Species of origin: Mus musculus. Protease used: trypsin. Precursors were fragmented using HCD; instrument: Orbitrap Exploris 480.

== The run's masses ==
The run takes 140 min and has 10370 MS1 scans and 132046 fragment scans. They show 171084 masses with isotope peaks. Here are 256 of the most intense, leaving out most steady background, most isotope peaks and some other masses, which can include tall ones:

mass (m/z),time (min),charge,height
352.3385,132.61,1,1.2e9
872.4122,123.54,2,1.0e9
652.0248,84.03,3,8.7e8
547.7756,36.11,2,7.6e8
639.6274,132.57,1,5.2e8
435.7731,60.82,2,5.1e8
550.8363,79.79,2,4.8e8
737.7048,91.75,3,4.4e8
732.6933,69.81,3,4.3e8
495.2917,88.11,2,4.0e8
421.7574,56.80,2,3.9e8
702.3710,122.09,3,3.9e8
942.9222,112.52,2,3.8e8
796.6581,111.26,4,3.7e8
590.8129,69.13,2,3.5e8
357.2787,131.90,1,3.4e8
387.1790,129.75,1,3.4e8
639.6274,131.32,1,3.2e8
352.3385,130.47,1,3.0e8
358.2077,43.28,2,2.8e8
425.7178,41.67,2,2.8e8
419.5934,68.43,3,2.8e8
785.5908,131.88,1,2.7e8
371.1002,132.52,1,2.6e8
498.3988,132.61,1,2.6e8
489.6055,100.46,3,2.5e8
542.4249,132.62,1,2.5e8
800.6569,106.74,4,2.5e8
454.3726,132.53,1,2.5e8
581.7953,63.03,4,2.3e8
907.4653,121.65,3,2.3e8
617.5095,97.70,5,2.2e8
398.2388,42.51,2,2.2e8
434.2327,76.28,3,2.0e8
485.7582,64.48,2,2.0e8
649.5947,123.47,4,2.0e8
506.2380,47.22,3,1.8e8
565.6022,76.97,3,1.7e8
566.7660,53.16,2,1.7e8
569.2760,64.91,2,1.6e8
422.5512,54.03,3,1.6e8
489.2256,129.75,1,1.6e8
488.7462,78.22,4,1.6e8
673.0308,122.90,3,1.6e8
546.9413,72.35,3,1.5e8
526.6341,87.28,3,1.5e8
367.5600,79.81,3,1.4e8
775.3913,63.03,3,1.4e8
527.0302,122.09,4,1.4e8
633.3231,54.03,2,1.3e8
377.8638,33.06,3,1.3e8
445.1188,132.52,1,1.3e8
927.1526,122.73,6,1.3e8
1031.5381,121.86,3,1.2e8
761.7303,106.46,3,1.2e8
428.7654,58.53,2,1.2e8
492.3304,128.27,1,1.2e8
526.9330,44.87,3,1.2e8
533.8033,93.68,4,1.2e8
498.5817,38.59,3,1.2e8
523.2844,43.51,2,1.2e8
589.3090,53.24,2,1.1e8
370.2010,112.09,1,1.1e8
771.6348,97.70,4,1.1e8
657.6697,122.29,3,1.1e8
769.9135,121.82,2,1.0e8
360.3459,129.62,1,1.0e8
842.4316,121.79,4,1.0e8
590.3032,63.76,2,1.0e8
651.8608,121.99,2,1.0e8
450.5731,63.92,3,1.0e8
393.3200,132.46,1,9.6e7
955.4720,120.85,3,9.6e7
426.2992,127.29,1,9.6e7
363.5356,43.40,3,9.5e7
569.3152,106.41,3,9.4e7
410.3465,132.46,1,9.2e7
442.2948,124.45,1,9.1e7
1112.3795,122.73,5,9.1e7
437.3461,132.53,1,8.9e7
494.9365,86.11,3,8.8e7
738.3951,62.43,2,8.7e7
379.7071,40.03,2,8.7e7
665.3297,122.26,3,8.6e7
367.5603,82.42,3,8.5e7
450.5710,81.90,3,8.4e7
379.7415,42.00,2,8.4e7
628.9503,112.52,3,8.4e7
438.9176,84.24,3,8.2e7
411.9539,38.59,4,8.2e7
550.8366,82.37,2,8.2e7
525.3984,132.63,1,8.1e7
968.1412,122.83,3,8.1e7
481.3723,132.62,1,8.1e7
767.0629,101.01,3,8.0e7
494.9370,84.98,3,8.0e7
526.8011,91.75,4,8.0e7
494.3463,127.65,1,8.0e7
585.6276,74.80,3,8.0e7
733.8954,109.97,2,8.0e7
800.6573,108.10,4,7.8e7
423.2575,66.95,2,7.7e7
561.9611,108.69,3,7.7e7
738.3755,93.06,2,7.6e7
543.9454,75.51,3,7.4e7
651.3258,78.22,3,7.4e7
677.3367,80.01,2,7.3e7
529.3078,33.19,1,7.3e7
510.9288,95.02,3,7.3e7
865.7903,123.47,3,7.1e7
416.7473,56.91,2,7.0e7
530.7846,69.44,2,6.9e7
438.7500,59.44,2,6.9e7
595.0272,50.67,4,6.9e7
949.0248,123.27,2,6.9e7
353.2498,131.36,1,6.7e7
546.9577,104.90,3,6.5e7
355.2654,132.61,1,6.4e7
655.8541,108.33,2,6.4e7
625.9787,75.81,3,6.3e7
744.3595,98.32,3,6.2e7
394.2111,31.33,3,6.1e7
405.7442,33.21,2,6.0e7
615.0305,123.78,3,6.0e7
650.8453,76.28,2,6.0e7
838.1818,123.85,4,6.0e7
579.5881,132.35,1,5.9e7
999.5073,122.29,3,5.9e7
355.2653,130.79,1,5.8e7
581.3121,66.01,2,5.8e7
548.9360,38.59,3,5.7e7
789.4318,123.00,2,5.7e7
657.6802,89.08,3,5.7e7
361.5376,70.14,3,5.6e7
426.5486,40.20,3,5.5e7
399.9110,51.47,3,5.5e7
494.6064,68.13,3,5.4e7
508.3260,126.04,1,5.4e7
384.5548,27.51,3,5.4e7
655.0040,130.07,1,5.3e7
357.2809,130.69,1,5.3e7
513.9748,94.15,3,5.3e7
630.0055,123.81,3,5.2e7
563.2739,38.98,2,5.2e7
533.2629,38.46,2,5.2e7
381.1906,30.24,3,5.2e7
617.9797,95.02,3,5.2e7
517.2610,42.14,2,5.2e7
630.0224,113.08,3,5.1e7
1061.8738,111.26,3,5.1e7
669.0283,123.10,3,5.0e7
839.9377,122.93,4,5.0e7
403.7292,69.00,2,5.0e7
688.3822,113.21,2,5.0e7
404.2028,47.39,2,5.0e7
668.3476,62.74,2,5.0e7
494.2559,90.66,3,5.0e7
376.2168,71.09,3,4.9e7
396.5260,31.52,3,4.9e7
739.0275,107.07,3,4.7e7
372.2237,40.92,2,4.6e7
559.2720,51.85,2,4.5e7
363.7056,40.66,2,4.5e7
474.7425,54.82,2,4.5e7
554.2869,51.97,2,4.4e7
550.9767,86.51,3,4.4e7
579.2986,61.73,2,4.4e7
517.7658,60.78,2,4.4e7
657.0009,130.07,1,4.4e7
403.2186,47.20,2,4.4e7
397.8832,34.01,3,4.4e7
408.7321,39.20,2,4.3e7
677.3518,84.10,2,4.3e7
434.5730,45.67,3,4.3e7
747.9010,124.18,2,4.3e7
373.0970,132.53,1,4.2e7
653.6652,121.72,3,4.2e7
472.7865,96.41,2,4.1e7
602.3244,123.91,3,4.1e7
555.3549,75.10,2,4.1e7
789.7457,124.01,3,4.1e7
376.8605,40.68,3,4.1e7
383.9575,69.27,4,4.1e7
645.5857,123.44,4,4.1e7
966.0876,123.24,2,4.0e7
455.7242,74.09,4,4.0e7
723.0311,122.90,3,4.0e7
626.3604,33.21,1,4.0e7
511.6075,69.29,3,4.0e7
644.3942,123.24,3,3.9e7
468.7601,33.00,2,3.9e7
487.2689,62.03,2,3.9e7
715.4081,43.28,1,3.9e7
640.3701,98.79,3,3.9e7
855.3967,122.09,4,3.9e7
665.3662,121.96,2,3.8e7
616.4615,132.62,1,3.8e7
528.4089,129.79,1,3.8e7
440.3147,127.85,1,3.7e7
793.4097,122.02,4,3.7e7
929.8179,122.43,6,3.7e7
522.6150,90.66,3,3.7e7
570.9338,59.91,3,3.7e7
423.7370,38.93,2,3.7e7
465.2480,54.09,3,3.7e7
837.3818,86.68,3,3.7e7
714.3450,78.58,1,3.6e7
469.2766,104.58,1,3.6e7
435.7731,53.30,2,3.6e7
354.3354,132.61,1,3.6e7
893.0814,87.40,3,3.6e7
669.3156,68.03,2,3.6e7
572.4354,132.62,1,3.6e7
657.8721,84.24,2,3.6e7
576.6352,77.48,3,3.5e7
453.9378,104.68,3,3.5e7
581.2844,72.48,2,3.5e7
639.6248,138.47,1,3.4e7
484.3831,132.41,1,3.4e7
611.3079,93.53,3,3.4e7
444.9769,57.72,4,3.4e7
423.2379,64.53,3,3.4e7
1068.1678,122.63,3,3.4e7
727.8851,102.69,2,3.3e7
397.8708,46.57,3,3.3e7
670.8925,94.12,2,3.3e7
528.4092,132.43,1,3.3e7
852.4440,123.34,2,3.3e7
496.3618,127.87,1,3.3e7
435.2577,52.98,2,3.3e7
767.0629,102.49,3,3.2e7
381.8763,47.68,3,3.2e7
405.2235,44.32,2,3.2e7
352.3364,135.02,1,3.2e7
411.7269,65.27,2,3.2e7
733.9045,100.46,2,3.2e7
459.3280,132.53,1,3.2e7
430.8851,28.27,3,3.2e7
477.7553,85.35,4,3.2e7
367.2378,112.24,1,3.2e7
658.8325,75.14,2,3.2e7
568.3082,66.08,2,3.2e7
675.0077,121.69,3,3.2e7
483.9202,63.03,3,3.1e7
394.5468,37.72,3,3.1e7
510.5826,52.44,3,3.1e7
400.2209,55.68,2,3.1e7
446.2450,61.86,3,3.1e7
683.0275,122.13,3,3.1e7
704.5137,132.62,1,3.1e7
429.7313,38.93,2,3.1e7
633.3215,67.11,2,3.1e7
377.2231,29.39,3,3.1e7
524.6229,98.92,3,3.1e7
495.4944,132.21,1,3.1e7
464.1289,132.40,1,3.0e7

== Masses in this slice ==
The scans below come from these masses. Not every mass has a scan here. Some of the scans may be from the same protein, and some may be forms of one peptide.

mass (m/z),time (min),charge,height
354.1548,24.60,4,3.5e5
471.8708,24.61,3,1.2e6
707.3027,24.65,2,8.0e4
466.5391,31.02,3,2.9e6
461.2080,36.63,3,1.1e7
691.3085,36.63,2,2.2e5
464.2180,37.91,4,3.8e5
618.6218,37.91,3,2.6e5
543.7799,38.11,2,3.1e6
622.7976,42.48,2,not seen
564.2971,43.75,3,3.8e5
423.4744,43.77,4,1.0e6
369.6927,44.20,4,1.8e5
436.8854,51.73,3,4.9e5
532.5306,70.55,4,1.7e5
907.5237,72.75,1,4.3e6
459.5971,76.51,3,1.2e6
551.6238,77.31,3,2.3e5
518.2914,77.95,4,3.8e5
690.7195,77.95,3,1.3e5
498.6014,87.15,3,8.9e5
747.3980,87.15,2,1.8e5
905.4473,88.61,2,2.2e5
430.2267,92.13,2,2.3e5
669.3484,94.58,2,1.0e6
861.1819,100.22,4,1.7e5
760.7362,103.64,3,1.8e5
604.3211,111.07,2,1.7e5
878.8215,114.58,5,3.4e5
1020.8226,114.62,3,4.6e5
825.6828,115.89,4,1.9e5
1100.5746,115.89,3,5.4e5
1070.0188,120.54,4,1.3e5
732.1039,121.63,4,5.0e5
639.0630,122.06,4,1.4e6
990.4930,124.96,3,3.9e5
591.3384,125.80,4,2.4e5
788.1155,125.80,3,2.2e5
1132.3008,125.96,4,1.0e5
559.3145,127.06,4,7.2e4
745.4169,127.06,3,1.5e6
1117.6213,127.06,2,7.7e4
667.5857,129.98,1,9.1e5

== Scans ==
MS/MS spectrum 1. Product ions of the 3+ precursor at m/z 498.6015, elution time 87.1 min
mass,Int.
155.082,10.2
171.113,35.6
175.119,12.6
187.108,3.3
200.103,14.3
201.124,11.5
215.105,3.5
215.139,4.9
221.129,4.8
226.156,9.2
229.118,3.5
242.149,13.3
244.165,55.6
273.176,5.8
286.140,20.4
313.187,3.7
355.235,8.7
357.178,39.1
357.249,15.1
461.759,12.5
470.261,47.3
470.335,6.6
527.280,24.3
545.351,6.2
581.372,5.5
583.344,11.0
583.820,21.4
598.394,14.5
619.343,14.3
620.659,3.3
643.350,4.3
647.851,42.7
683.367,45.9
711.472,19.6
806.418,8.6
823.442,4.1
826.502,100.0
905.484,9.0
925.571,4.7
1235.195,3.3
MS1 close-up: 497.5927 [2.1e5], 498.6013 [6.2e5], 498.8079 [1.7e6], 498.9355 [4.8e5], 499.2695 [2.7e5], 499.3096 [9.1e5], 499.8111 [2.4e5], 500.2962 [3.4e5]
Best match: GAAGALMVYDITRR 99%
Source protein: Ras-related protein Rab-14 (Rab14, Q91V41)
Identified fragments:
y1 +R: 175.119
y4 +ITR: 545.351
y4 2+: 273.176
y6 +YD: 823.442
y7 2+ +V: 461.759
y8 2+ +M: 527.280
y9 2+ +L: 583.820
y10 2+ +A: 619.343
y11 2+ +G: 647.851
y12 2+ +A: 683.367
b3 +GAA: 200.103
y5-NH3: 643.350
y6-NH3: 806.418
y7-NH3: 905.484
internal-GAL: 242.149
internal-AGAL: 313.187
Probably mixed in: AVDLQILPK, 2+, precursor 498.81. Ions: b2 171.113, y2 244.165, b3 286.140, y3 357.249, y4 470.335, y5 598.394, y6 711.472, y7 826.502, y8 925.571

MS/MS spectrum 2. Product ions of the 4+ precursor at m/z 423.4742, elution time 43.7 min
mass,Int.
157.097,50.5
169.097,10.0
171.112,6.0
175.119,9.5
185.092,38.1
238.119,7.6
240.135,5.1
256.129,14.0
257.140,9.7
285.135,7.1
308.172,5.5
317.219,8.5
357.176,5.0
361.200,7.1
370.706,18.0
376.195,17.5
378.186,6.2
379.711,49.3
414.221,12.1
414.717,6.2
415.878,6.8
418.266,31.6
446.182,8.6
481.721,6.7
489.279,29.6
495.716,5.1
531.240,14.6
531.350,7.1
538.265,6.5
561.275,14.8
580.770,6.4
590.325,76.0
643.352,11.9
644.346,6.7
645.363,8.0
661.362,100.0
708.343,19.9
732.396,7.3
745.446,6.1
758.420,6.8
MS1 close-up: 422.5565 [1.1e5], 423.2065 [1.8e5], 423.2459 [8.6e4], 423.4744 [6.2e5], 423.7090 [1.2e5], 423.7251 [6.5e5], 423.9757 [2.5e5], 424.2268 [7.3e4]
Best match: AVHHDEEKDVITGLK 90%
Source protein: NADPH oxidase 2 (Cybb, Q61093)
Identified fragments:
y3 +GLK: 317.219
y4 +T: 418.266
y5 +I: 531.350
y7 +DV: 745.446
b2 +AV: 171.112
b3 +H: 308.172
b9 2+: 531.240
b10 2+ +V: 580.770

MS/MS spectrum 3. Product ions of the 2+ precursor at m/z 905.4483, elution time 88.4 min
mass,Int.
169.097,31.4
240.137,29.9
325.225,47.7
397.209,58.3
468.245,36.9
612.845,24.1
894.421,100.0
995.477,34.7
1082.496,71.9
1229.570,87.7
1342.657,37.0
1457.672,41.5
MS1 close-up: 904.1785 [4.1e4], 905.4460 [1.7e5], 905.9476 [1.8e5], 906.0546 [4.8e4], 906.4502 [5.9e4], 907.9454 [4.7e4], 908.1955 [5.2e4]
Best match: APAIDIFSTPSSSNSTSK 90%
Source protein: Phosphatidylinositol-binding clathrin assembly protein (Picalm, Q7M6Y3)
Identified fragments:
y9: 894.421
y10 +T: 995.477
y11 +S: 1082.496
y12 +F: 1229.570
y13 +I: 1342.657
y14 +D: 1457.672
b2 +AP: 169.097
b3 +A: 240.137
b5 +ID: 468.245
internal-PAID: 397.209

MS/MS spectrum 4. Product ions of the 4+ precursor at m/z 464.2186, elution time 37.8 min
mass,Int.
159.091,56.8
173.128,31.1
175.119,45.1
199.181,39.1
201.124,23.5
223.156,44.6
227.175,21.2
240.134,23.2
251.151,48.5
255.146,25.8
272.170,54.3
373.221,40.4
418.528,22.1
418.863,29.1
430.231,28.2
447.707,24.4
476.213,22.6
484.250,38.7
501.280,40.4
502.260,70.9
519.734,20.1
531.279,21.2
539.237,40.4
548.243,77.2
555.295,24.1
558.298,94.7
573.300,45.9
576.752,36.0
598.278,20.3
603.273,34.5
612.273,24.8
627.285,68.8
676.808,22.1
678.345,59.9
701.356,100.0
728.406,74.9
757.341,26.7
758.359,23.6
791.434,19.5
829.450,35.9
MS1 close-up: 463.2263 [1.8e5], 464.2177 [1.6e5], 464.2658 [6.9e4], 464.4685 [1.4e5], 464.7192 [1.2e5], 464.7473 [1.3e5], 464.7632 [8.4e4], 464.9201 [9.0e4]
Best match: TERDTPGHGSGWAETPR 99%
Source protein: Splicing factor 3B subunit 1 (Sf3b1, Q99NB9)
Identified fragments:
y1 +R: 175.119
y2 +P: 272.170
y3 +T: 373.221
y4 +E: 502.260
y5 +A: 573.300
b5: 603.273
b7 +PG: 757.341
b8 2+ +H: 447.707
b9 2+ +G: 476.213
b10 2+ +S: 519.734
b11 2+ +G: 548.243
b13 2+ +WA: 676.808
y2-NH3: 255.146
y4-H2O: 484.250
y5-H2O: 555.295
b11-H2O 2+: 539.237
Imm-W: 159.091

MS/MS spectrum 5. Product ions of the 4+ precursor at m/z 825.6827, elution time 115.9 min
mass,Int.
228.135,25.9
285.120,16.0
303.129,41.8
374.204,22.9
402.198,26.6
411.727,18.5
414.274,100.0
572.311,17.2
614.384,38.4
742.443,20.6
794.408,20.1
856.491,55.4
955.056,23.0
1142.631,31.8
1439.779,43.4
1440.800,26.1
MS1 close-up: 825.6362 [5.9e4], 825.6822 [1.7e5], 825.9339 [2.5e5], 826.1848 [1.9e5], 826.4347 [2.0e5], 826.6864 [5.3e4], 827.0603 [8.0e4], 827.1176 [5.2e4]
Best match: STNVAVDSGGFDELGGLLKPTVASQNQSLPVAK 90%
Source protein: Phosphatidylinositol-binding clathrin assembly protein (Picalm, Q7M6Y3)
Identified fragments:
y4: 414.274
y6 +SL: 614.384
y7 +Q: 742.443
y8 +N: 856.491
y11 +ASQ: 1142.631
y14 +PTV: 1439.779
b3 +STN: 303.129
b4 +V: 402.198
b6 +AV: 572.311
b3-H2O: 285.120
a4: 374.204
internal-LGG: 228.135

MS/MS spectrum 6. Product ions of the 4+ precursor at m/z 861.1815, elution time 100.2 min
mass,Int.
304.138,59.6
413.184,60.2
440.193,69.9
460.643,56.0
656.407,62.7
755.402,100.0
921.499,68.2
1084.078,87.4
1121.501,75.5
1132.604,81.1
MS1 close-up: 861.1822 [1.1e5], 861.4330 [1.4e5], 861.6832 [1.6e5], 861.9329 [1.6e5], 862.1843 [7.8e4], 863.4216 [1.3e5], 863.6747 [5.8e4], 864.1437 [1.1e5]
Best match: GYPHATHDLEGPPLDAYSIQGQHTISPLDLAK 60%
Source protein: Poly(rC)-binding protein 1 (Pcbp1, P60335), if the peptide is right
Identified fragments:
y6: 656.407
y17 2+: 921.499
y20 2+ +PLD: 1084.078
y21 2+ +P: 1132.604
y21 3+: 755.402
b8 2+: 440.193
b10 +LE: 1121.501

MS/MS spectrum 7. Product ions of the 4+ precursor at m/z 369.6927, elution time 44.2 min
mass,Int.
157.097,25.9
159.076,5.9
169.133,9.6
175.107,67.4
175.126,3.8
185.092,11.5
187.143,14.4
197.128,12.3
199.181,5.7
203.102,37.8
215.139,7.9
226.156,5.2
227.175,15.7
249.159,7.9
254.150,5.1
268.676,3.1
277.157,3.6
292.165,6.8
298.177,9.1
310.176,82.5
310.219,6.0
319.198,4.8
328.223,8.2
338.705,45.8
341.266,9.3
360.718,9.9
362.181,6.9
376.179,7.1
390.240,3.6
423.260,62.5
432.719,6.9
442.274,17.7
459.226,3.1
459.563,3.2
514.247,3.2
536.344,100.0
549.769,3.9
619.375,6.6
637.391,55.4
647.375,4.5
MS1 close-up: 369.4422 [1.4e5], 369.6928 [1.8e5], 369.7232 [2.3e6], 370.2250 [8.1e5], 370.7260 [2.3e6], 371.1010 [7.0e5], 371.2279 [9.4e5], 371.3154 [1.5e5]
Best match: VQGDYFETLLYK 90%
Source protein: Protein FAM91A1 (Fam91a1, Q3UVG3)
Identified fragments:
y2 +YK: 310.176
y3 +L: 423.260
y4 +L: 536.344
y4 2+: 268.676
y5 +T: 637.391
y5 2+: 319.198
y2-H2O: 292.165
y5-H2O: 619.375
internal-TL-CO: 187.143
internal-TL-H2O: 197.128
internal-LL-CO: 199.181
internal-TL: 215.139
internal-LL: 227.175
internal-TLL: 328.223
internal-LLY: 390.240

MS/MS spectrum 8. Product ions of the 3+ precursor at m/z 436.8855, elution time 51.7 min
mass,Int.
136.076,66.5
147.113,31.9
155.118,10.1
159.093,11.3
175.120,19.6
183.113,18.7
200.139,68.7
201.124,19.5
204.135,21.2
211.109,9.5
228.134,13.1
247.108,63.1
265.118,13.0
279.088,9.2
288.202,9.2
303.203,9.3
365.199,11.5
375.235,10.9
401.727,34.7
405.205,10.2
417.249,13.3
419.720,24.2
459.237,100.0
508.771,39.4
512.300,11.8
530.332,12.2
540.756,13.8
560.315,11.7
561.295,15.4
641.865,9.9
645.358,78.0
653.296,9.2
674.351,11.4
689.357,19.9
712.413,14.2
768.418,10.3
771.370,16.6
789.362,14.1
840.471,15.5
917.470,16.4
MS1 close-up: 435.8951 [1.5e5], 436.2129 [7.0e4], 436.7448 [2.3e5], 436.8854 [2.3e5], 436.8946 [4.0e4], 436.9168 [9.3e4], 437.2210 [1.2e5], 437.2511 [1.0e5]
Best match: EYVDLEREAGK 99%
Source protein: Core-binding factor subunit beta (Cbfb, Q08024)
Identified fragments:
y1 +K: 147.113
y2 +G: 204.135
y5 +REA: 560.315
y6 +E: 689.357
y7 2+ +L: 401.727
y8 +D: 917.470
y8 2+: 459.237
y9 2+ +V: 508.771
a2: 265.118
Imm-Y: 136.076

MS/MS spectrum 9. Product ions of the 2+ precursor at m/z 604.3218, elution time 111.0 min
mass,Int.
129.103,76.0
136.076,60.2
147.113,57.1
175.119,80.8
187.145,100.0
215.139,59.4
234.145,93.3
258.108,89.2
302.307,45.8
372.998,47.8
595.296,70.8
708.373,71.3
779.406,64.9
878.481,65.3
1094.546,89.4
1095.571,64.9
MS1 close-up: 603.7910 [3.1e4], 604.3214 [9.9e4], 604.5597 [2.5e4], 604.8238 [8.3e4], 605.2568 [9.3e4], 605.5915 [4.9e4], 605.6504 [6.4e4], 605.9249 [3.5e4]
Best match: ITDVALDFWK 99%
Source protein: Torsin-1A (Tor1a, Q9ER39)
Identified fragments:
y1 +K: 147.113
y4 +DFW: 595.296
y5 +L: 708.373
y6 +A: 779.406
y7 +V: 878.481
y9 +TD: 1094.546
b2 +IT: 215.139
y1-H2O: 129.103
a2: 187.145

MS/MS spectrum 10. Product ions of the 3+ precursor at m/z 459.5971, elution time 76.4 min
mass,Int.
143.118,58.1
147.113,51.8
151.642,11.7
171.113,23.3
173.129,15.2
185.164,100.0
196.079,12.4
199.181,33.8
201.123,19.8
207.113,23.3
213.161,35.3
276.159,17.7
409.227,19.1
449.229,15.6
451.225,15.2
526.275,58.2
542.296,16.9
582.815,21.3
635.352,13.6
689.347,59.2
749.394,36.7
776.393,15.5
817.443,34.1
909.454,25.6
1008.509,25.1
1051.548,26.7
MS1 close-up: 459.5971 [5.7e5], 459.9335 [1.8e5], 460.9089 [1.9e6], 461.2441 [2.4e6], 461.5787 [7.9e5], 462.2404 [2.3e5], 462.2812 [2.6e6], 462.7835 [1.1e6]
Best match: VLISFKANDIEK 99%
Source protein: Actin-related protein 2/3 complex subunit 5 (Arpc5, Q9CPW4)
Identified fragments:
y1 +K: 147.113
y2 +E: 276.159
y6: 689.347
y7 +K: 817.443
y7 2+: 409.227
y9 +SF: 1051.548
y9 2+: 526.275
y10 2+ +I: 582.815
b2 +VL: 213.161
a2: 185.164
internal-IS-CO: 173.129
internal-IS: 201.123

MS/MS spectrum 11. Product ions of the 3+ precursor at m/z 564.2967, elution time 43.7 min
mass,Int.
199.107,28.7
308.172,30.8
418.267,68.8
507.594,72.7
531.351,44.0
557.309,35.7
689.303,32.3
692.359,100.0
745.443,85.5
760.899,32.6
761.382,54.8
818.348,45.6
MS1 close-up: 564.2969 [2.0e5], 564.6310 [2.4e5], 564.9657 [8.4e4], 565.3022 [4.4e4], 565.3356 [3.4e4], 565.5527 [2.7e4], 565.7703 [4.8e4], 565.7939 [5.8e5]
The same neutral mass as scan 2, in a different charge state and at about the same time. Shared peaks include that scan's b3, y4, y5 and y7.
Best match: AVHHDEEKDVITGLK 99%
Source protein: NADPH oxidase 2 (Cybb, Q61093)
Identified fragments:
y4: 418.267
y5 +I: 531.351
y7 +DV: 745.443
y12 2+: 692.359
y13 2+ +H: 760.899
y13 3+: 507.594
b3 +AVH: 308.172
b6 +HDE: 689.303
b7 +E: 818.348
y10-H2O 2+: 557.309

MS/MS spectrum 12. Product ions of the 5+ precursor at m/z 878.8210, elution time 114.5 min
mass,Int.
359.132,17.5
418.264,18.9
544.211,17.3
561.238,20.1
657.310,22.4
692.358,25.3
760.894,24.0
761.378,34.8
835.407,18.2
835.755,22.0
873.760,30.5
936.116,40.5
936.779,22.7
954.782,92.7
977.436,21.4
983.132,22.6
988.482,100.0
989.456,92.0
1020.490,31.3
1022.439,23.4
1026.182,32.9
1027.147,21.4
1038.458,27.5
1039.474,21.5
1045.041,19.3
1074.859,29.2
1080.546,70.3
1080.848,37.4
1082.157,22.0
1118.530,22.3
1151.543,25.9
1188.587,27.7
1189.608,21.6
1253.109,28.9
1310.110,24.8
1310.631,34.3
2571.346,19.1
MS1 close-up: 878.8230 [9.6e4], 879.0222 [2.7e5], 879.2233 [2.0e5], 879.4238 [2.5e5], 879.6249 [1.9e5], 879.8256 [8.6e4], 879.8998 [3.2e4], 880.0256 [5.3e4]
Against scan 11, the neutral mass is about 2699.20 Da heavier. Recurring here: scan 11's y4, y12 2+ and y13 2+.
Best match: NNANFLSYNIYLTGWDESQANHFAVHHDEEKDVITGLK 90%
Source protein: NADPH oxidase 2 (Cybb, Q61093)
Identified fragments:
y4: 418.264
y12 2+: 692.358
y13 2+ +H: 760.894
y18 2+: 1045.041
y19 2+ +A: 1080.546
y22 3+ +ESQ: 835.407
y23 2+ +D: 1310.110
y23 3+: 873.760
y25 3+ +GW: 954.782
y26 3+ +T: 988.482
y27 3+ +L: 1026.182
b5: 561.238
b9: 1038.458
b10 +I: 1151.543
b5-NH3: 544.211
b6-NH3: 657.310
internal-GWD: 359.132

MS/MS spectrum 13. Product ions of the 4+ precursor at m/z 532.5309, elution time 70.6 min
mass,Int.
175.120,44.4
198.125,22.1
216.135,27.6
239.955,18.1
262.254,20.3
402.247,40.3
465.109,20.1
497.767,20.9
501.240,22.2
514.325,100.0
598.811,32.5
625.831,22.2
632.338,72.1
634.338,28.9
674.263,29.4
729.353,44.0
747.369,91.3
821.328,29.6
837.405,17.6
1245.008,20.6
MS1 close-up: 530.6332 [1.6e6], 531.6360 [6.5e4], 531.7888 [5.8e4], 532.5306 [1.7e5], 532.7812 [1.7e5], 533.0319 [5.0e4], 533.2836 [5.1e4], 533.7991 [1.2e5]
Best match: SKPLFHHFTTAIDTENIR 90%
Source protein: Guanine nucleotide-binding protein subunit alpha-12 (Gna12, P27600)
Identified fragments:
y1 +R: 175.120
y3 +NI: 402.247
y5 +TE: 632.338
y6 +D: 747.369
b2 +SK: 216.135
b8 2+: 497.767
b10 2+ +TT: 598.811
b11 2+ +A: 634.338
y6-H2O: 729.353
b2-H2O: 198.125
b11-NH3 2+: 625.831

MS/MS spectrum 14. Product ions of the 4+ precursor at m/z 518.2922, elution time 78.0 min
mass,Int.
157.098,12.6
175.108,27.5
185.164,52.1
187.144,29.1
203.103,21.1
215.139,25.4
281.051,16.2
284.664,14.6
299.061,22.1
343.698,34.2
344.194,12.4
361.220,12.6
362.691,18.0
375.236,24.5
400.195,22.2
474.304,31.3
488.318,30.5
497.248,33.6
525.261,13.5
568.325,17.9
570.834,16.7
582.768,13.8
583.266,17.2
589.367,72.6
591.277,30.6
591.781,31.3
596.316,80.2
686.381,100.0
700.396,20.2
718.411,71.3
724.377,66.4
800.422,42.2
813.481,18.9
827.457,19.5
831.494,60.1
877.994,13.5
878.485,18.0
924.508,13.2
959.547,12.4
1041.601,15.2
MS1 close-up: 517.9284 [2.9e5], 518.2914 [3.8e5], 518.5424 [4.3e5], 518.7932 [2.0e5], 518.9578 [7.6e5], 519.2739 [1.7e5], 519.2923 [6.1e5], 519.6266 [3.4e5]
Best match: TTIEEDKIVLKNPDLSVR 90%
Source protein: Actin-histidine N-methyltransferase (Setd3, Q91WC0)
Identified fragments:
y3 +SVR: 361.220
y4 +L: 474.304
y6 +PD: 686.381
y6 2+: 343.698
y7 +N: 800.422
y9 +LK: 1041.601
y10 2+ +V: 570.834
y15 2+: 877.994
b2 +TT: 203.103
y3-NH3: 344.194
b7-H2O 2+: 400.195
a2: 175.108

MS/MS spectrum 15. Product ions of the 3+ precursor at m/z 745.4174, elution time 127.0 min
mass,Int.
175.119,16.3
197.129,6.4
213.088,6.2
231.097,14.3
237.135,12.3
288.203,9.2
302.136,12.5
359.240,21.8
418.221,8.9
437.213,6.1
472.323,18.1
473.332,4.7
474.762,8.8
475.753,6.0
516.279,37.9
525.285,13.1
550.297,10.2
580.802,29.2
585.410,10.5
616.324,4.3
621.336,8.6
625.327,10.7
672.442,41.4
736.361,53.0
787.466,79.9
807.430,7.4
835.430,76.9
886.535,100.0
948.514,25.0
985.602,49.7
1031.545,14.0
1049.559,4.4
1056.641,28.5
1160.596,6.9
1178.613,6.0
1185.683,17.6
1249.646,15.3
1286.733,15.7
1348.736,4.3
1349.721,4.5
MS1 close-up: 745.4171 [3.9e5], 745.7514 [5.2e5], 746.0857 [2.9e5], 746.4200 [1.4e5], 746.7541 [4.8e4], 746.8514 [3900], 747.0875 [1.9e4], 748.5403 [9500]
Best match: VHAELADVLTEAVVDSILAIR 99%
Source protein: T-complex protein 1 subunit zeta (Cct6a, P80317)
Identified fragments:
y1 +R: 175.119
y2 +I: 288.203
y3 +A: 359.240
y4 +L: 472.323
y5 +I: 585.410
y6 +S: 672.442
y7 +D: 787.466
y8 +V: 886.535
y9 +V: 985.602
y10 +A: 1056.641
y11 +E: 1185.683
y12 +T: 1286.733
b2 +VH: 237.135
b4 +AE: 437.213
b5 +L: 550.297
b6 +A: 621.336
b7 +D: 736.361
b8 +V: 835.430
b8 2+: 418.221
b9 +L: 948.514
b9 2+: 474.762
b10 +T: 1049.559
b10 2+: 525.285
b11 +E: 1178.613
b12 +A: 1249.646
b12 2+: 625.327
b10-H2O: 1031.545
b10-H2O 2+: 516.279
b11-H2O: 1160.596
b11-H2O 2+: 580.802
b12-H2O 2+: 616.324
internal-TE-H2O: 213.088
internal-TE: 231.097
internal-TEA: 302.136

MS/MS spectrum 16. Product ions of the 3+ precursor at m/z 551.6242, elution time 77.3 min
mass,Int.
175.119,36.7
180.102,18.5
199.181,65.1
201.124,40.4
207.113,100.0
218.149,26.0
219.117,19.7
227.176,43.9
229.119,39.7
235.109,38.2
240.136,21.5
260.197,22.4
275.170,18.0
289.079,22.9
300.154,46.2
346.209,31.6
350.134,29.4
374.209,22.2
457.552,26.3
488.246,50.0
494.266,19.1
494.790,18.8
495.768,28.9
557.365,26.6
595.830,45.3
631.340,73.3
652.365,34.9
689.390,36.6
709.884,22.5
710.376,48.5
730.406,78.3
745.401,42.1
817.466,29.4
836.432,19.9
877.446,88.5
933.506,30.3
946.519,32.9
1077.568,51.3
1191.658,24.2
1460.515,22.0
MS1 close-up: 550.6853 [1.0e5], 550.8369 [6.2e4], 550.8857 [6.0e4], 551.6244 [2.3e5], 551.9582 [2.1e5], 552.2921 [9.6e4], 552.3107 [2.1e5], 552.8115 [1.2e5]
Best match: YADLLMEKETLQAK 99%
Source protein: Cell division cycle 5-like protein (Cdc5l, Q6A068)
Identified fragments:
y2 +AK: 218.149
y3 +Q: 346.209
y6 +ETL: 689.390
y7 +K: 817.466
y8 +E: 946.519
y9 +M: 1077.568
y10 2+ +L: 595.830
y11 2+ +L: 652.365
y12 2+ +D: 709.884
y13 2+ +A: 745.401
b2 +YA: 235.109
b3 +D: 350.134
y2-NH3: 201.124
a2: 207.113
internal-ADL: 300.154

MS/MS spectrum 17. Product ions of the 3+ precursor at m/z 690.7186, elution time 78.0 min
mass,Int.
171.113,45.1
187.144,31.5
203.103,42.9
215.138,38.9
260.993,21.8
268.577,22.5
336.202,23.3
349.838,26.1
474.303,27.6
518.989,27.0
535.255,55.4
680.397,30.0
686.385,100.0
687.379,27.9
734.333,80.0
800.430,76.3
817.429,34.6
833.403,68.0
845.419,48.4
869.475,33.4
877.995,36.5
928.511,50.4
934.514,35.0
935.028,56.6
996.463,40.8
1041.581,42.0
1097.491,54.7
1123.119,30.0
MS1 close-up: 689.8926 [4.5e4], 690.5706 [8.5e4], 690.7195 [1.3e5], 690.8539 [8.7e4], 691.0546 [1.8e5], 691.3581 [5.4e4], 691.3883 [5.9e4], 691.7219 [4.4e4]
Same neutral mass as scan 14, at another charge and at about the same time. The peaks in common include that scan's b2, y4, y6, y7 and y15 2+.
Best match: TTIEEDKIVLKNPDLSVR 90%
Source protein: Actin-histidine N-methyltransferase (Setd3, Q91WC0)
Identified fragments:
y4: 474.303
y6 +PD: 686.385
y7 +N: 800.430
y8 +K: 928.511
y15 2+: 877.995
y16 2+ +I: 934.514
b2 +TT: 203.103
y15-NH3 2+: 869.475

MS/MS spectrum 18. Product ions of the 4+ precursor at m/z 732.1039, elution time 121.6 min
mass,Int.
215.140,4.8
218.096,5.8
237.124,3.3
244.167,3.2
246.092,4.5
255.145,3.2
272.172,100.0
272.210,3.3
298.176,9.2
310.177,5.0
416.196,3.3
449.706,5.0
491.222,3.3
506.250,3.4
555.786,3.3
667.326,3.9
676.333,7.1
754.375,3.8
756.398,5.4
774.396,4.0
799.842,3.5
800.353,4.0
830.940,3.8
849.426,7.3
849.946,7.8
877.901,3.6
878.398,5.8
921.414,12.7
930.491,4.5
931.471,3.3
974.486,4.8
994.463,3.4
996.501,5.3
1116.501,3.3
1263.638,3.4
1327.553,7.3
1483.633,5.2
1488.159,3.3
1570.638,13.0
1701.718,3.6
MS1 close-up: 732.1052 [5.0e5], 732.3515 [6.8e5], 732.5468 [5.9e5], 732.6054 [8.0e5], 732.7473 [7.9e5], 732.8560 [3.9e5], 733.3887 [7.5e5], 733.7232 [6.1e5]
Best match: EDKHFGYTSYSVSNSVKEIMAEIYK 90%
Source protein: Cathepsin B (Ctsb, P10605)
Identified fragments:
y2 +YK: 310.177
y6: 754.375
y8 +EI: 996.501
y13 2+: 756.398
y15 2+ +SV: 849.426
y17 2+ +SY: 974.486
b13-H2O: 1483.633
b14-NH3 2+: 799.842

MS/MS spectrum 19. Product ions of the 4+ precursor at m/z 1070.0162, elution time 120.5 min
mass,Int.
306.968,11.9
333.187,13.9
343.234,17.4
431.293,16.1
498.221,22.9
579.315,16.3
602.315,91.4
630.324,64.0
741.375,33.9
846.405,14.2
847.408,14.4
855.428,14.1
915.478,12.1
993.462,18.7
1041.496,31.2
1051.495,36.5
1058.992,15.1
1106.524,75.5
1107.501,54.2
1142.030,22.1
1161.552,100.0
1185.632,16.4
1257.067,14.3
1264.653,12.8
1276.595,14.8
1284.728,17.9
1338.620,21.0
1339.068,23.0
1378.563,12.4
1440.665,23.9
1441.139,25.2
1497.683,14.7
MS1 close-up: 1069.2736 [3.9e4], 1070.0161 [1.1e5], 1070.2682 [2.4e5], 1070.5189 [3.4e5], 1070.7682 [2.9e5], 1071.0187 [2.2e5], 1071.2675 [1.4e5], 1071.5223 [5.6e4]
Best match: ISGLGGM[+15.9949]KPNTLVLGFYDDAPPQDHFLTDPAFSEPAEGTR 90%
Source protein: Solute carrier family 12 member 9 (Slc12a9, Q99MR3)
Identified fragments:
y3 +GTR: 333.187
y6 +PAE: 630.324
y8 +SE: 846.405
y9 +F: 993.462
y11 +PA: 1161.552
y12 +D: 1276.595
y20 2+: 1106.524
y21 2+ +A: 1142.030
y23 2+ +DD: 1257.067
y24 2+ +Y: 1338.620
y26 2+ +GF: 1440.665
b12: 1185.632
y8 13C: 847.408

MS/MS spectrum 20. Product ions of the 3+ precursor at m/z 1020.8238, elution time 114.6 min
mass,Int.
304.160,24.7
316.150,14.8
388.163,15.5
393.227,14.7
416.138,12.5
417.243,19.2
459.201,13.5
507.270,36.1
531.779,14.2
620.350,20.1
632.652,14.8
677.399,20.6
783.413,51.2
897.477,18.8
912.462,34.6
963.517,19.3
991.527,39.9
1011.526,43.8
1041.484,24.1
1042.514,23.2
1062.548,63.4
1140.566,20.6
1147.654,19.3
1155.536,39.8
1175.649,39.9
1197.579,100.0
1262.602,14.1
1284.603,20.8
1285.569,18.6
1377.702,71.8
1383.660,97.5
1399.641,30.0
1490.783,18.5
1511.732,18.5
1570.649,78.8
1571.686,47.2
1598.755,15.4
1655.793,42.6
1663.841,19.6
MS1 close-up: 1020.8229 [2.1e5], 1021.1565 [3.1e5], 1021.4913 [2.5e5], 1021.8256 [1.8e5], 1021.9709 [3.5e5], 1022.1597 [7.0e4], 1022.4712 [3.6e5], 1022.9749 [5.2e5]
Best match: VGISDRYSIALSDIGDNENEEYLNFAR 99%
Source protein: NADPH oxidase 2 (Cybb, Q61093)
Identified fragments:
y3 +FAR: 393.227
y4 +N: 507.270
y5 +L: 620.350
y6 +Y: 783.413
y7 +E: 912.462
y8 +E: 1041.484
y9 +N: 1155.536
y10 +E: 1284.603
y13 +GDN: 1570.649
b9: 991.527
b10 +A: 1062.548
b10 2+: 531.779
b11 +L: 1175.649
b13 +SD: 1377.702
b14 +I: 1490.783
b25-NH3 2+: 1399.641
internal-ISD: 316.150
internal-GDNE: 416.138

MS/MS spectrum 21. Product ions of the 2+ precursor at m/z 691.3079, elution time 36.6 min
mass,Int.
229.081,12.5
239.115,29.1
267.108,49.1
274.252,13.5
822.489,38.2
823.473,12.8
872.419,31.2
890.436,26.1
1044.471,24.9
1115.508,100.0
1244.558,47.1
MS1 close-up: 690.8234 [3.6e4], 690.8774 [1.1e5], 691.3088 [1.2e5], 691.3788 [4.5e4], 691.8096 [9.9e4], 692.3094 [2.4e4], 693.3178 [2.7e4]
Best match: HEAGDMMGGHAIR 90%
Source protein: Cathepsin B (Ctsb, P10605)
Identified fragments:
y8: 872.419
y10 +GD: 1044.471
y11 +A: 1115.508
y12 +E: 1244.558
b2 +HE: 267.108
a2: 239.115

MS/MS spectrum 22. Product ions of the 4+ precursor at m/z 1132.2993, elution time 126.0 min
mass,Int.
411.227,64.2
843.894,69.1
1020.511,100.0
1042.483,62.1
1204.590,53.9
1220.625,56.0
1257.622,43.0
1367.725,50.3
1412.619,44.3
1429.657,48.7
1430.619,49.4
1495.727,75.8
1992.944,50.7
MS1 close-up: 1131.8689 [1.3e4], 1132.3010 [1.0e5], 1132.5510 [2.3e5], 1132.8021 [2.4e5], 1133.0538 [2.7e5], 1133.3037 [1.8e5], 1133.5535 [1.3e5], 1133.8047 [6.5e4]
Best match: HFGYTSYSVSNSVKEIMAEIYKNGPVEGAFTVFSDFLTYK 60%
Source protein: Cathepsin B (Ctsb, P10605), if the peptide is right
Identified fragments:
y3 +TYK: 411.227
y8: 1020.511
y10 +TV: 1220.625
y11 +F: 1367.725
y13 +GA: 1495.727
b9: 1042.483
b13: 1429.657
b15 2+ +KE: 843.894
b13-NH3: 1412.619
b36-H2O 2+: 1992.944

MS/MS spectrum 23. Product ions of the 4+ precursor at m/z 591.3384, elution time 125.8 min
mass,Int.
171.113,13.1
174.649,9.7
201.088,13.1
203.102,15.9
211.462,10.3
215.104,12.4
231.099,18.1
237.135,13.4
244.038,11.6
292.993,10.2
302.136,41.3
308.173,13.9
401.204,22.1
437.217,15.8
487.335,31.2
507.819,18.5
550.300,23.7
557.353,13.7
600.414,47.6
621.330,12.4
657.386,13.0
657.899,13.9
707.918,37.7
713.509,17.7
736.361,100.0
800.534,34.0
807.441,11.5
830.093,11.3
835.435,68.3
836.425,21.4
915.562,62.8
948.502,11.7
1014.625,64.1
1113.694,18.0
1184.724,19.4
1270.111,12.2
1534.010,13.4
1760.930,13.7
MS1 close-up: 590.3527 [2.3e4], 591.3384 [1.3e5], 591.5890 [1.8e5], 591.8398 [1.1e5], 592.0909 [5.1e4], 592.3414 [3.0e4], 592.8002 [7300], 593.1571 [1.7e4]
Against scan 15, this peptide measures about 128.09 Da heavier. Recurring here: scan 15's b2, b4, b5, b6, b7, b8 and b9. Shifted by that mass: scan 15's y3 to 487.335 (y4 here), y4 to 600.414 (y5 here), y5 to 713.509 (y6 here), y6 to 800.534 (y7 here), y7 to 915.562 (y8 here).
Best match: VHAELADVLTEAVVDSILAIRK 99%
Source protein: T-complex protein 1 subunit zeta (Cct6a, P80317)
Identified fragments:
y4: 487.335
y5 +L: 600.414
y6 +I: 713.509
y7 +S: 800.534
y8 +D: 915.562
y9 +V: 1014.625
y9 2+: 507.819
y10 +V: 1113.694
y10 2+: 557.353
y11 +A: 1184.724
y12 2+ +E: 657.386
y13 2+ +T: 707.918
b2 +VH: 237.135
b3 +A: 308.173
b4 +E: 437.217
b5 +L: 550.300
b6 +A: 621.330
b7 +D: 736.361
b8 +V: 835.435
b9 +L: 948.502
a8: 807.441
internal-AV: 171.113
internal-AE: 201.088
internal-TE-CO: 203.102
internal-DV: 215.104
internal-TE: 231.099
internal-TEA: 302.136
internal-TEAV: 401.204

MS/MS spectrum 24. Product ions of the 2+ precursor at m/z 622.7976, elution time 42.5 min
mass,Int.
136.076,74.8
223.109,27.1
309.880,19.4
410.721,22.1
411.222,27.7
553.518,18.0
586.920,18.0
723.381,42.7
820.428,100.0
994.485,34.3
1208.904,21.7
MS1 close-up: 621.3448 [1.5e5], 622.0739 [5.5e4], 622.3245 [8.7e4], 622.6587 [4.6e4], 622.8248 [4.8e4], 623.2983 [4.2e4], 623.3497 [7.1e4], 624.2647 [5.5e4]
Best match: none found

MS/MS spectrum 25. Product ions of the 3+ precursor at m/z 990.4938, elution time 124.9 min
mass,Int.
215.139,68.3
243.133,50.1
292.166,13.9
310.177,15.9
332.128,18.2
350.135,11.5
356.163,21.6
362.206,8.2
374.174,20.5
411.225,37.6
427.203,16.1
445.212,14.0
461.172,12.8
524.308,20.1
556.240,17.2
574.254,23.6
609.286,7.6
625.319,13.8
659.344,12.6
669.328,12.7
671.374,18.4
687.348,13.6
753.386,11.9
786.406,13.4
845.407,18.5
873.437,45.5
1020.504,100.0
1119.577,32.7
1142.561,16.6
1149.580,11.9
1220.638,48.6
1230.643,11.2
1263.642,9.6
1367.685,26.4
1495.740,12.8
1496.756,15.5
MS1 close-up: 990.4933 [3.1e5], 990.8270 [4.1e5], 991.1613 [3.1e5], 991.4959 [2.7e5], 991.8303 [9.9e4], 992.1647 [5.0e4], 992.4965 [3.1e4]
Best match: EIMAEIYKNGPVEGAFTVFSDFLTYK 99%
Source protein: Cathepsin B (Ctsb, P10605)
Identified fragments:
y2 +YK: 310.177
y3 +T: 411.225
y4 +L: 524.308
y5 +F: 671.374
y6 +D: 786.406
y7 +S: 873.437
y8 +F: 1020.504
y9 +V: 1119.577
y10 +T: 1220.638
y11 +F: 1367.685
y13 +GA: 1495.740
b2 +EI: 243.133
b3 +M: 374.174
b4 +A: 445.212
b5 +E: 574.254
b6 +I: 687.348
b10: 1149.580
y2-H2O: 292.166
b3-H2O: 356.163
b4-H2O: 427.203
b5-H2O: 556.240
b6-H2O: 669.328
a2: 215.139
a6: 659.344
internal-MAE: 332.128
internal-FSD: 350.135
internal-FLT: 362.206
y13 13C: 1496.756

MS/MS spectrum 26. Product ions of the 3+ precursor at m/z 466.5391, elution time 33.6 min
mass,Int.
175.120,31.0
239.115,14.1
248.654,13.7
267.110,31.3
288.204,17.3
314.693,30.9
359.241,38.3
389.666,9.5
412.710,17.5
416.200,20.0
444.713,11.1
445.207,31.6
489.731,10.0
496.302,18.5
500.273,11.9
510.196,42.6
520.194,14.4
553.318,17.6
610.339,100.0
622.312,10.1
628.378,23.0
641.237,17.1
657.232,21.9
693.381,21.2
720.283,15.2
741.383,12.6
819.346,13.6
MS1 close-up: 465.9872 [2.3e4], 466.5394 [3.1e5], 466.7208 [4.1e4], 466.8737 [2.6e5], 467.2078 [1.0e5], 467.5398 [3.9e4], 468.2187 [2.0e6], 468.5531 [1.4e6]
Best match: HEAGDM[+15.9949]MGGHAIR 90%; or HEAGDMM[+15.9949]GGHAIR 5%
The fragments leave the site open.
Source protein: Cathepsin B (Ctsb, P10605)
Identified fragments for the leading candidate:
y1 +R: 175.120
y2 +I: 288.204
y3 +A: 359.241
y4 +H: 496.302
y4 2+: 248.654
y5 +G: 553.318
y6 +G: 610.339
y7 +M: 741.383
y8 2+ +M[+15.9949]: 444.713
b2 +HE: 267.110
b5 +AGD: 510.196
b6 +M[+15.9949]: 657.232
b10 2+: 520.194
a2: 239.115
parent-CH4SO 3+: 445.207

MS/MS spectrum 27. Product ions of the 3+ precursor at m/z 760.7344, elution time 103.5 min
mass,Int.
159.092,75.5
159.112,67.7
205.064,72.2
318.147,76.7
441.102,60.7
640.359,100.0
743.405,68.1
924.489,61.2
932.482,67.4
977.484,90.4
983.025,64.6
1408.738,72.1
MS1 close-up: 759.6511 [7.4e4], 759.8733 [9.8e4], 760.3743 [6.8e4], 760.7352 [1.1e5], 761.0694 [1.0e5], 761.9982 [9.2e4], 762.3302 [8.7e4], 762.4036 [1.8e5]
Best match: M[+15.9949]GLVDQLVEPLGPGIKSPEER 90%
Source protein: Trifunctional enzyme subunit alpha, mitochondrial (Hadha, Q8BMS1)
Identified fragments:
y12 2+: 640.359
y13 +E: 1408.738
y17 2+: 932.482
b2 +M[+15.9949]G: 205.064
b3 +L: 318.147
b18 2+: 924.489

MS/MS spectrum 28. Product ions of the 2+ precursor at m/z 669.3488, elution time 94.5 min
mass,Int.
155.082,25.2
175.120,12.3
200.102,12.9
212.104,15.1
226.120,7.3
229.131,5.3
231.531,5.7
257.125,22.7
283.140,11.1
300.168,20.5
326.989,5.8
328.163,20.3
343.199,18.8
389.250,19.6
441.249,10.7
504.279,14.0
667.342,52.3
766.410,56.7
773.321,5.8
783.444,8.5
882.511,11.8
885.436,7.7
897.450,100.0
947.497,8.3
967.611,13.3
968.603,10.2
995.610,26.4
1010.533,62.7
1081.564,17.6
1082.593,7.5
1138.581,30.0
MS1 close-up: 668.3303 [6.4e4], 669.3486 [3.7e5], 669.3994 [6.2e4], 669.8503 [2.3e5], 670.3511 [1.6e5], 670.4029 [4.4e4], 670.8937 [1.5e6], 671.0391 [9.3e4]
Relative to scan 1, the neutral mass is about 156.10 Da lighter. Shared peaks include scan 1's b3 and y1. Moved by the same mass: scan 1's y4 to 389.250 (y3 here), y6 to 667.342 (y5 here).
Best match: GAAGALMVYDITR 99%
Source protein: Ras-related protein Rab-14 (Rab14, Q91V41)
Identified fragments:
y1 +R: 175.120
y3 +IT: 389.250
y4 +D: 504.279
y5 +Y: 667.342
y6 +V: 766.410
y7 +M: 897.450
y8 +L: 1010.533
y9 +A: 1081.564
y10 +G: 1138.581
b3 +GAA: 200.102
b4 +G: 257.125
b5 +A: 328.163
b6 +L: 441.249
a4: 229.131
a5: 300.168

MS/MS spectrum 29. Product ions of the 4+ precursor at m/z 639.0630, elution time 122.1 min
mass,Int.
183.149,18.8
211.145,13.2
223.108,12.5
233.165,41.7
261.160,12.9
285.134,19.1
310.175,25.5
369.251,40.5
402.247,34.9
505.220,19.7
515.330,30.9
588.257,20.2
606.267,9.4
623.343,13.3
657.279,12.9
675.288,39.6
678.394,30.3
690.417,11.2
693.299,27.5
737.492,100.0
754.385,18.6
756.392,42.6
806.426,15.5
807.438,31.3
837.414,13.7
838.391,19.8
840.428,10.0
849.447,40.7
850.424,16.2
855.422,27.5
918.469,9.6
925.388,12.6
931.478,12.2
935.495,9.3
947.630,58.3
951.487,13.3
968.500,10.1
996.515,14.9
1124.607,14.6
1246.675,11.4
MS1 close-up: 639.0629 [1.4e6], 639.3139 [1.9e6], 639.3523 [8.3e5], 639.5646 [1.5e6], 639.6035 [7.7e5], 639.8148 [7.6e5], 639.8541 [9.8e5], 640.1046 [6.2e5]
Against scan 18, the neutral mass is about 372.16 Da lighter. Recurring here: that scan's y2, y6, y8 and y13 2+.
Best match: HFGYTSYSVSNSVKEIMAEIYK 99%
Source protein: Cathepsin B (Ctsb, P10605)
Identified fragments:
y2 +YK: 310.175
y5 +AEI: 623.343
y6 +M: 754.385
y8 +EI: 996.515
y9 +K: 1124.607
y13 2+: 756.392
y15 2+ +SV: 849.447
b2 +HF: 285.134
b4 +GY: 505.220
b5 +T: 606.267
b6 +S: 693.299
y7-NH3: 850.424
y15-H2O 2+: 840.428
b5-H2O: 588.257
b6-H2O: 675.288
b8-H2O: 925.388
b12-NH3 2+: 657.279

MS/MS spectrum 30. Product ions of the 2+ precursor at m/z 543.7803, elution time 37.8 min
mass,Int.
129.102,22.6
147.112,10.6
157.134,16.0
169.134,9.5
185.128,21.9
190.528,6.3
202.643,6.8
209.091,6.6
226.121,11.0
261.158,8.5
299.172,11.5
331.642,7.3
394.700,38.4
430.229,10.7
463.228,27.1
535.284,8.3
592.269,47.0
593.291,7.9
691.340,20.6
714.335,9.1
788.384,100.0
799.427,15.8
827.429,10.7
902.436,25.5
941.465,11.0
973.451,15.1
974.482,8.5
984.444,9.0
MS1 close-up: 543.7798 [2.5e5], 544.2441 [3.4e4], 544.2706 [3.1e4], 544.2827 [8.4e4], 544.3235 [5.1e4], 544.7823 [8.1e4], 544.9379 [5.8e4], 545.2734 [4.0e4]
Best match: IANPVEGSSGR 99%
Source protein: Poly(rC)-binding protein 1 (Pcbp1, P60335)
Identified fragments:
y5: 463.228
y6 +E: 592.269
y7 +V: 691.340
y8 +P: 788.384
y8 2+: 394.700
y9 +N: 902.436
b2 +IA: 185.128
b3 +N: 299.172
a2: 157.134

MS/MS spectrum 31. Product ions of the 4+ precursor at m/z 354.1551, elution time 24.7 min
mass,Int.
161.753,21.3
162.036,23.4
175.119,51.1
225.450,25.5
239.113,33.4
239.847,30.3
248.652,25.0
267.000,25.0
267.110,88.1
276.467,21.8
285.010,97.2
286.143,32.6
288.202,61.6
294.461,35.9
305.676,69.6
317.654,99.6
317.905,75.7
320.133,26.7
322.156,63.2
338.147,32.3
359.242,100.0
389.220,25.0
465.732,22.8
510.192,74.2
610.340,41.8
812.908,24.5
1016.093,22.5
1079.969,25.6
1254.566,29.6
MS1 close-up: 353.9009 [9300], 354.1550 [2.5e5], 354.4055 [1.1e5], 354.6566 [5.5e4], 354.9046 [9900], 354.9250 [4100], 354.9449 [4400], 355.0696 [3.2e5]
Against scan 26, this peptide measures about 16.00 Da heavier. Shared peaks include scan 26's b2, b5, y1, y2, y3, y4 2+ and y6.
Best match: HEAGDM[+15.9949]M[+15.9949]GGHAIR 99%
Source protein: Cathepsin B (Ctsb, P10605)
Identified fragments:
y1 +R: 175.119
y2 +I: 288.202
y3 +A: 359.242
y4 2+ +H: 248.652
y6 +GG: 610.340
y6 2+: 305.676
b2 +HE: 267.110
b3 +A: 338.147
b5 +GD: 510.192
b3-H2O: 320.133
a2: 239.113

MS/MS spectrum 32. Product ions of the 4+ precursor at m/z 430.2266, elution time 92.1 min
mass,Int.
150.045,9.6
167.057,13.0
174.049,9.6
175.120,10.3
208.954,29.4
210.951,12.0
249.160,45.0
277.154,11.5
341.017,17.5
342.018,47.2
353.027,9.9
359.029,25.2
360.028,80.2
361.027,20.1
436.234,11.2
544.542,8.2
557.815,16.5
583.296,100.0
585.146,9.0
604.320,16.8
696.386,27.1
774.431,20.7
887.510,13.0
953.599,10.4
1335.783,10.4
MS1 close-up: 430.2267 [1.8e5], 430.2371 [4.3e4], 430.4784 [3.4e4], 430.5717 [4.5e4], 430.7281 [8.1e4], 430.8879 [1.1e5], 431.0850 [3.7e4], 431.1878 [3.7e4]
Best match: unassigned

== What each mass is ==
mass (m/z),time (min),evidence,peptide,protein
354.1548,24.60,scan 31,HEAGDM[+15.9949]M[+15.9949]GGHAIR,Ctsb
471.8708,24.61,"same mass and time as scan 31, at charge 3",HEAGDM[+15.9949]M[+15.9949]GGHAIR,Ctsb
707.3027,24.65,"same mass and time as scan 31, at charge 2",HEAGDM[+15.9949]M[+15.9949]GGHAIR,Ctsb
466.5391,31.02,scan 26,HEAGDM[+15.9949]MGGHAIR (site uncertain),Ctsb
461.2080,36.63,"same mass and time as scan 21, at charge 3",HEAGDMMGGHAIR,Ctsb
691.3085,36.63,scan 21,HEAGDMMGGHAIR,Ctsb
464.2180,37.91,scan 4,TERDTPGHGSGWAETPR,Sf3b1
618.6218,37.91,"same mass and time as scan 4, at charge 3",TERDTPGHGSGWAETPR,Sf3b1
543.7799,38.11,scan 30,IANPVEGSSGR,Pcbp1
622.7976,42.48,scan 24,no label,-
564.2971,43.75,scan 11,AVHHDEEKDVITGLK,Cybb
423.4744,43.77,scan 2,AVHHDEEKDVITGLK,Cybb
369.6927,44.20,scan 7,VQGDYFETLLYK,Fam91a1
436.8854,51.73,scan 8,EYVDLEREAGK,Cbfb
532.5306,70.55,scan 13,SKPLFHHFTTAIDTENIR,Gna12
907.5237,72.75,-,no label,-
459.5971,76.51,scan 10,VLISFKANDIEK,Arpc5
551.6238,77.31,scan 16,YADLLMEKETLQAK,Cdc5l
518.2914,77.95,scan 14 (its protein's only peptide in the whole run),TTIEEDKIVLKNPDLSVR,Setd3 (rests on one peptide)
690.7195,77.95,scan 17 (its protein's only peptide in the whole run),TTIEEDKIVLKNPDLSVR,Setd3 (rests on one peptide)
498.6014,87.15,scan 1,GAAGALMVYDITRR,Rab14
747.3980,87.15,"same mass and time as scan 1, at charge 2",GAAGALMVYDITRR,Rab14
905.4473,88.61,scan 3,APAIDIFSTPSSSNSTSK,Picalm
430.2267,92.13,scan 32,no label,-
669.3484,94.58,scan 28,GAAGALMVYDITR,Rab14
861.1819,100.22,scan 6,GYPHATHDLEGPPLDAYSIQGQHTISPLDLAK (uncertain),"Pcbp1, if the peptide is right"
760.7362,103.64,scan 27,M[+15.9949]GLVDQLVEPLGPGIKSPEER,Hadha
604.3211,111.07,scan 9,ITDVALDFWK,Tor1a
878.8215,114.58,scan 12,NNANFLSYNIYLTGWDESQANHFAVHHDEEKDVITGLK,Cybb
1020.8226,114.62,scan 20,VGISDRYSIALSDIGDNENEEYLNFAR,Cybb
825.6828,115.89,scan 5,STNVAVDSGGFDELGGLLKPTVASQNQSLPVAK,Picalm
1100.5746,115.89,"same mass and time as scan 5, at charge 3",STNVAVDSGGFDELGGLLKPTVASQNQSLPVAK,Picalm
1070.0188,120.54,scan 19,ISGLGGM[+15.9949]KPNTLVLGFYDDAPPQDHFLTDPAFSEPAEGTR,Slc12a9
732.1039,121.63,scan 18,EDKHFGYTSYSVSNSVKEIMAEIYK,Ctsb
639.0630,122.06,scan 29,HFGYTSYSVSNSVKEIMAEIYK,Ctsb
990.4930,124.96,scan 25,EIMAEIYKNGPVEGAFTVFSDFLTYK,Ctsb
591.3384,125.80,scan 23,VHAELADVLTEAVVDSILAIRK,Cct6a
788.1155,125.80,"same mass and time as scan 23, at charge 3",VHAELADVLTEAVVDSILAIRK,Cct6a
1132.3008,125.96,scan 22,HFGYTSYSVSNSVKEIMAEIYKNGPVEGAFTVFSDFLTYK (uncertain),"Ctsb, if the peptide is right"
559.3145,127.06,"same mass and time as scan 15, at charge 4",VHAELADVLTEAVVDSILAIR,Cct6a
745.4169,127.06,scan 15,VHAELADVLTEAVVDSILAIR,Cct6a
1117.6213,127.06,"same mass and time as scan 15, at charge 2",VHAELADVLTEAVVDSILAIR,Cct6a
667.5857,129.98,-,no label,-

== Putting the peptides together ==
- Scans 1 and 28: 2 peptides of Ras-related protein Rab-14 (Rab14, Q91V41). These scans cover residues 83-96 of its 215 residues.
- Scans 2, 11, 12 and 20: 3 peptides of NADPH oxidase 2 (Cybb, Q61093). These scans cover residues 131-157 and 469-506 of its 570 residues.
- Scans 3 and 5: 2 peptides of Phosphatidylinositol-binding clathrin assembly protein (Picalm, Q7M6Y3). These scans cover residues 371-388 and 497-529 of its 660 residues.
- Scans 15 and 23: 2 peptides of T-complex protein 1 subunit zeta (Cct6a, P80317). These scans cover residues 160-181 of its 531 residues.
- Scans 18, 21, 25, 26, 29 and 31: 4 peptides of Cathepsin B (Ctsb, P10605). These scans cover residues 221-263 and 269-281 of its 339 residues. Scan 22 may belong here too.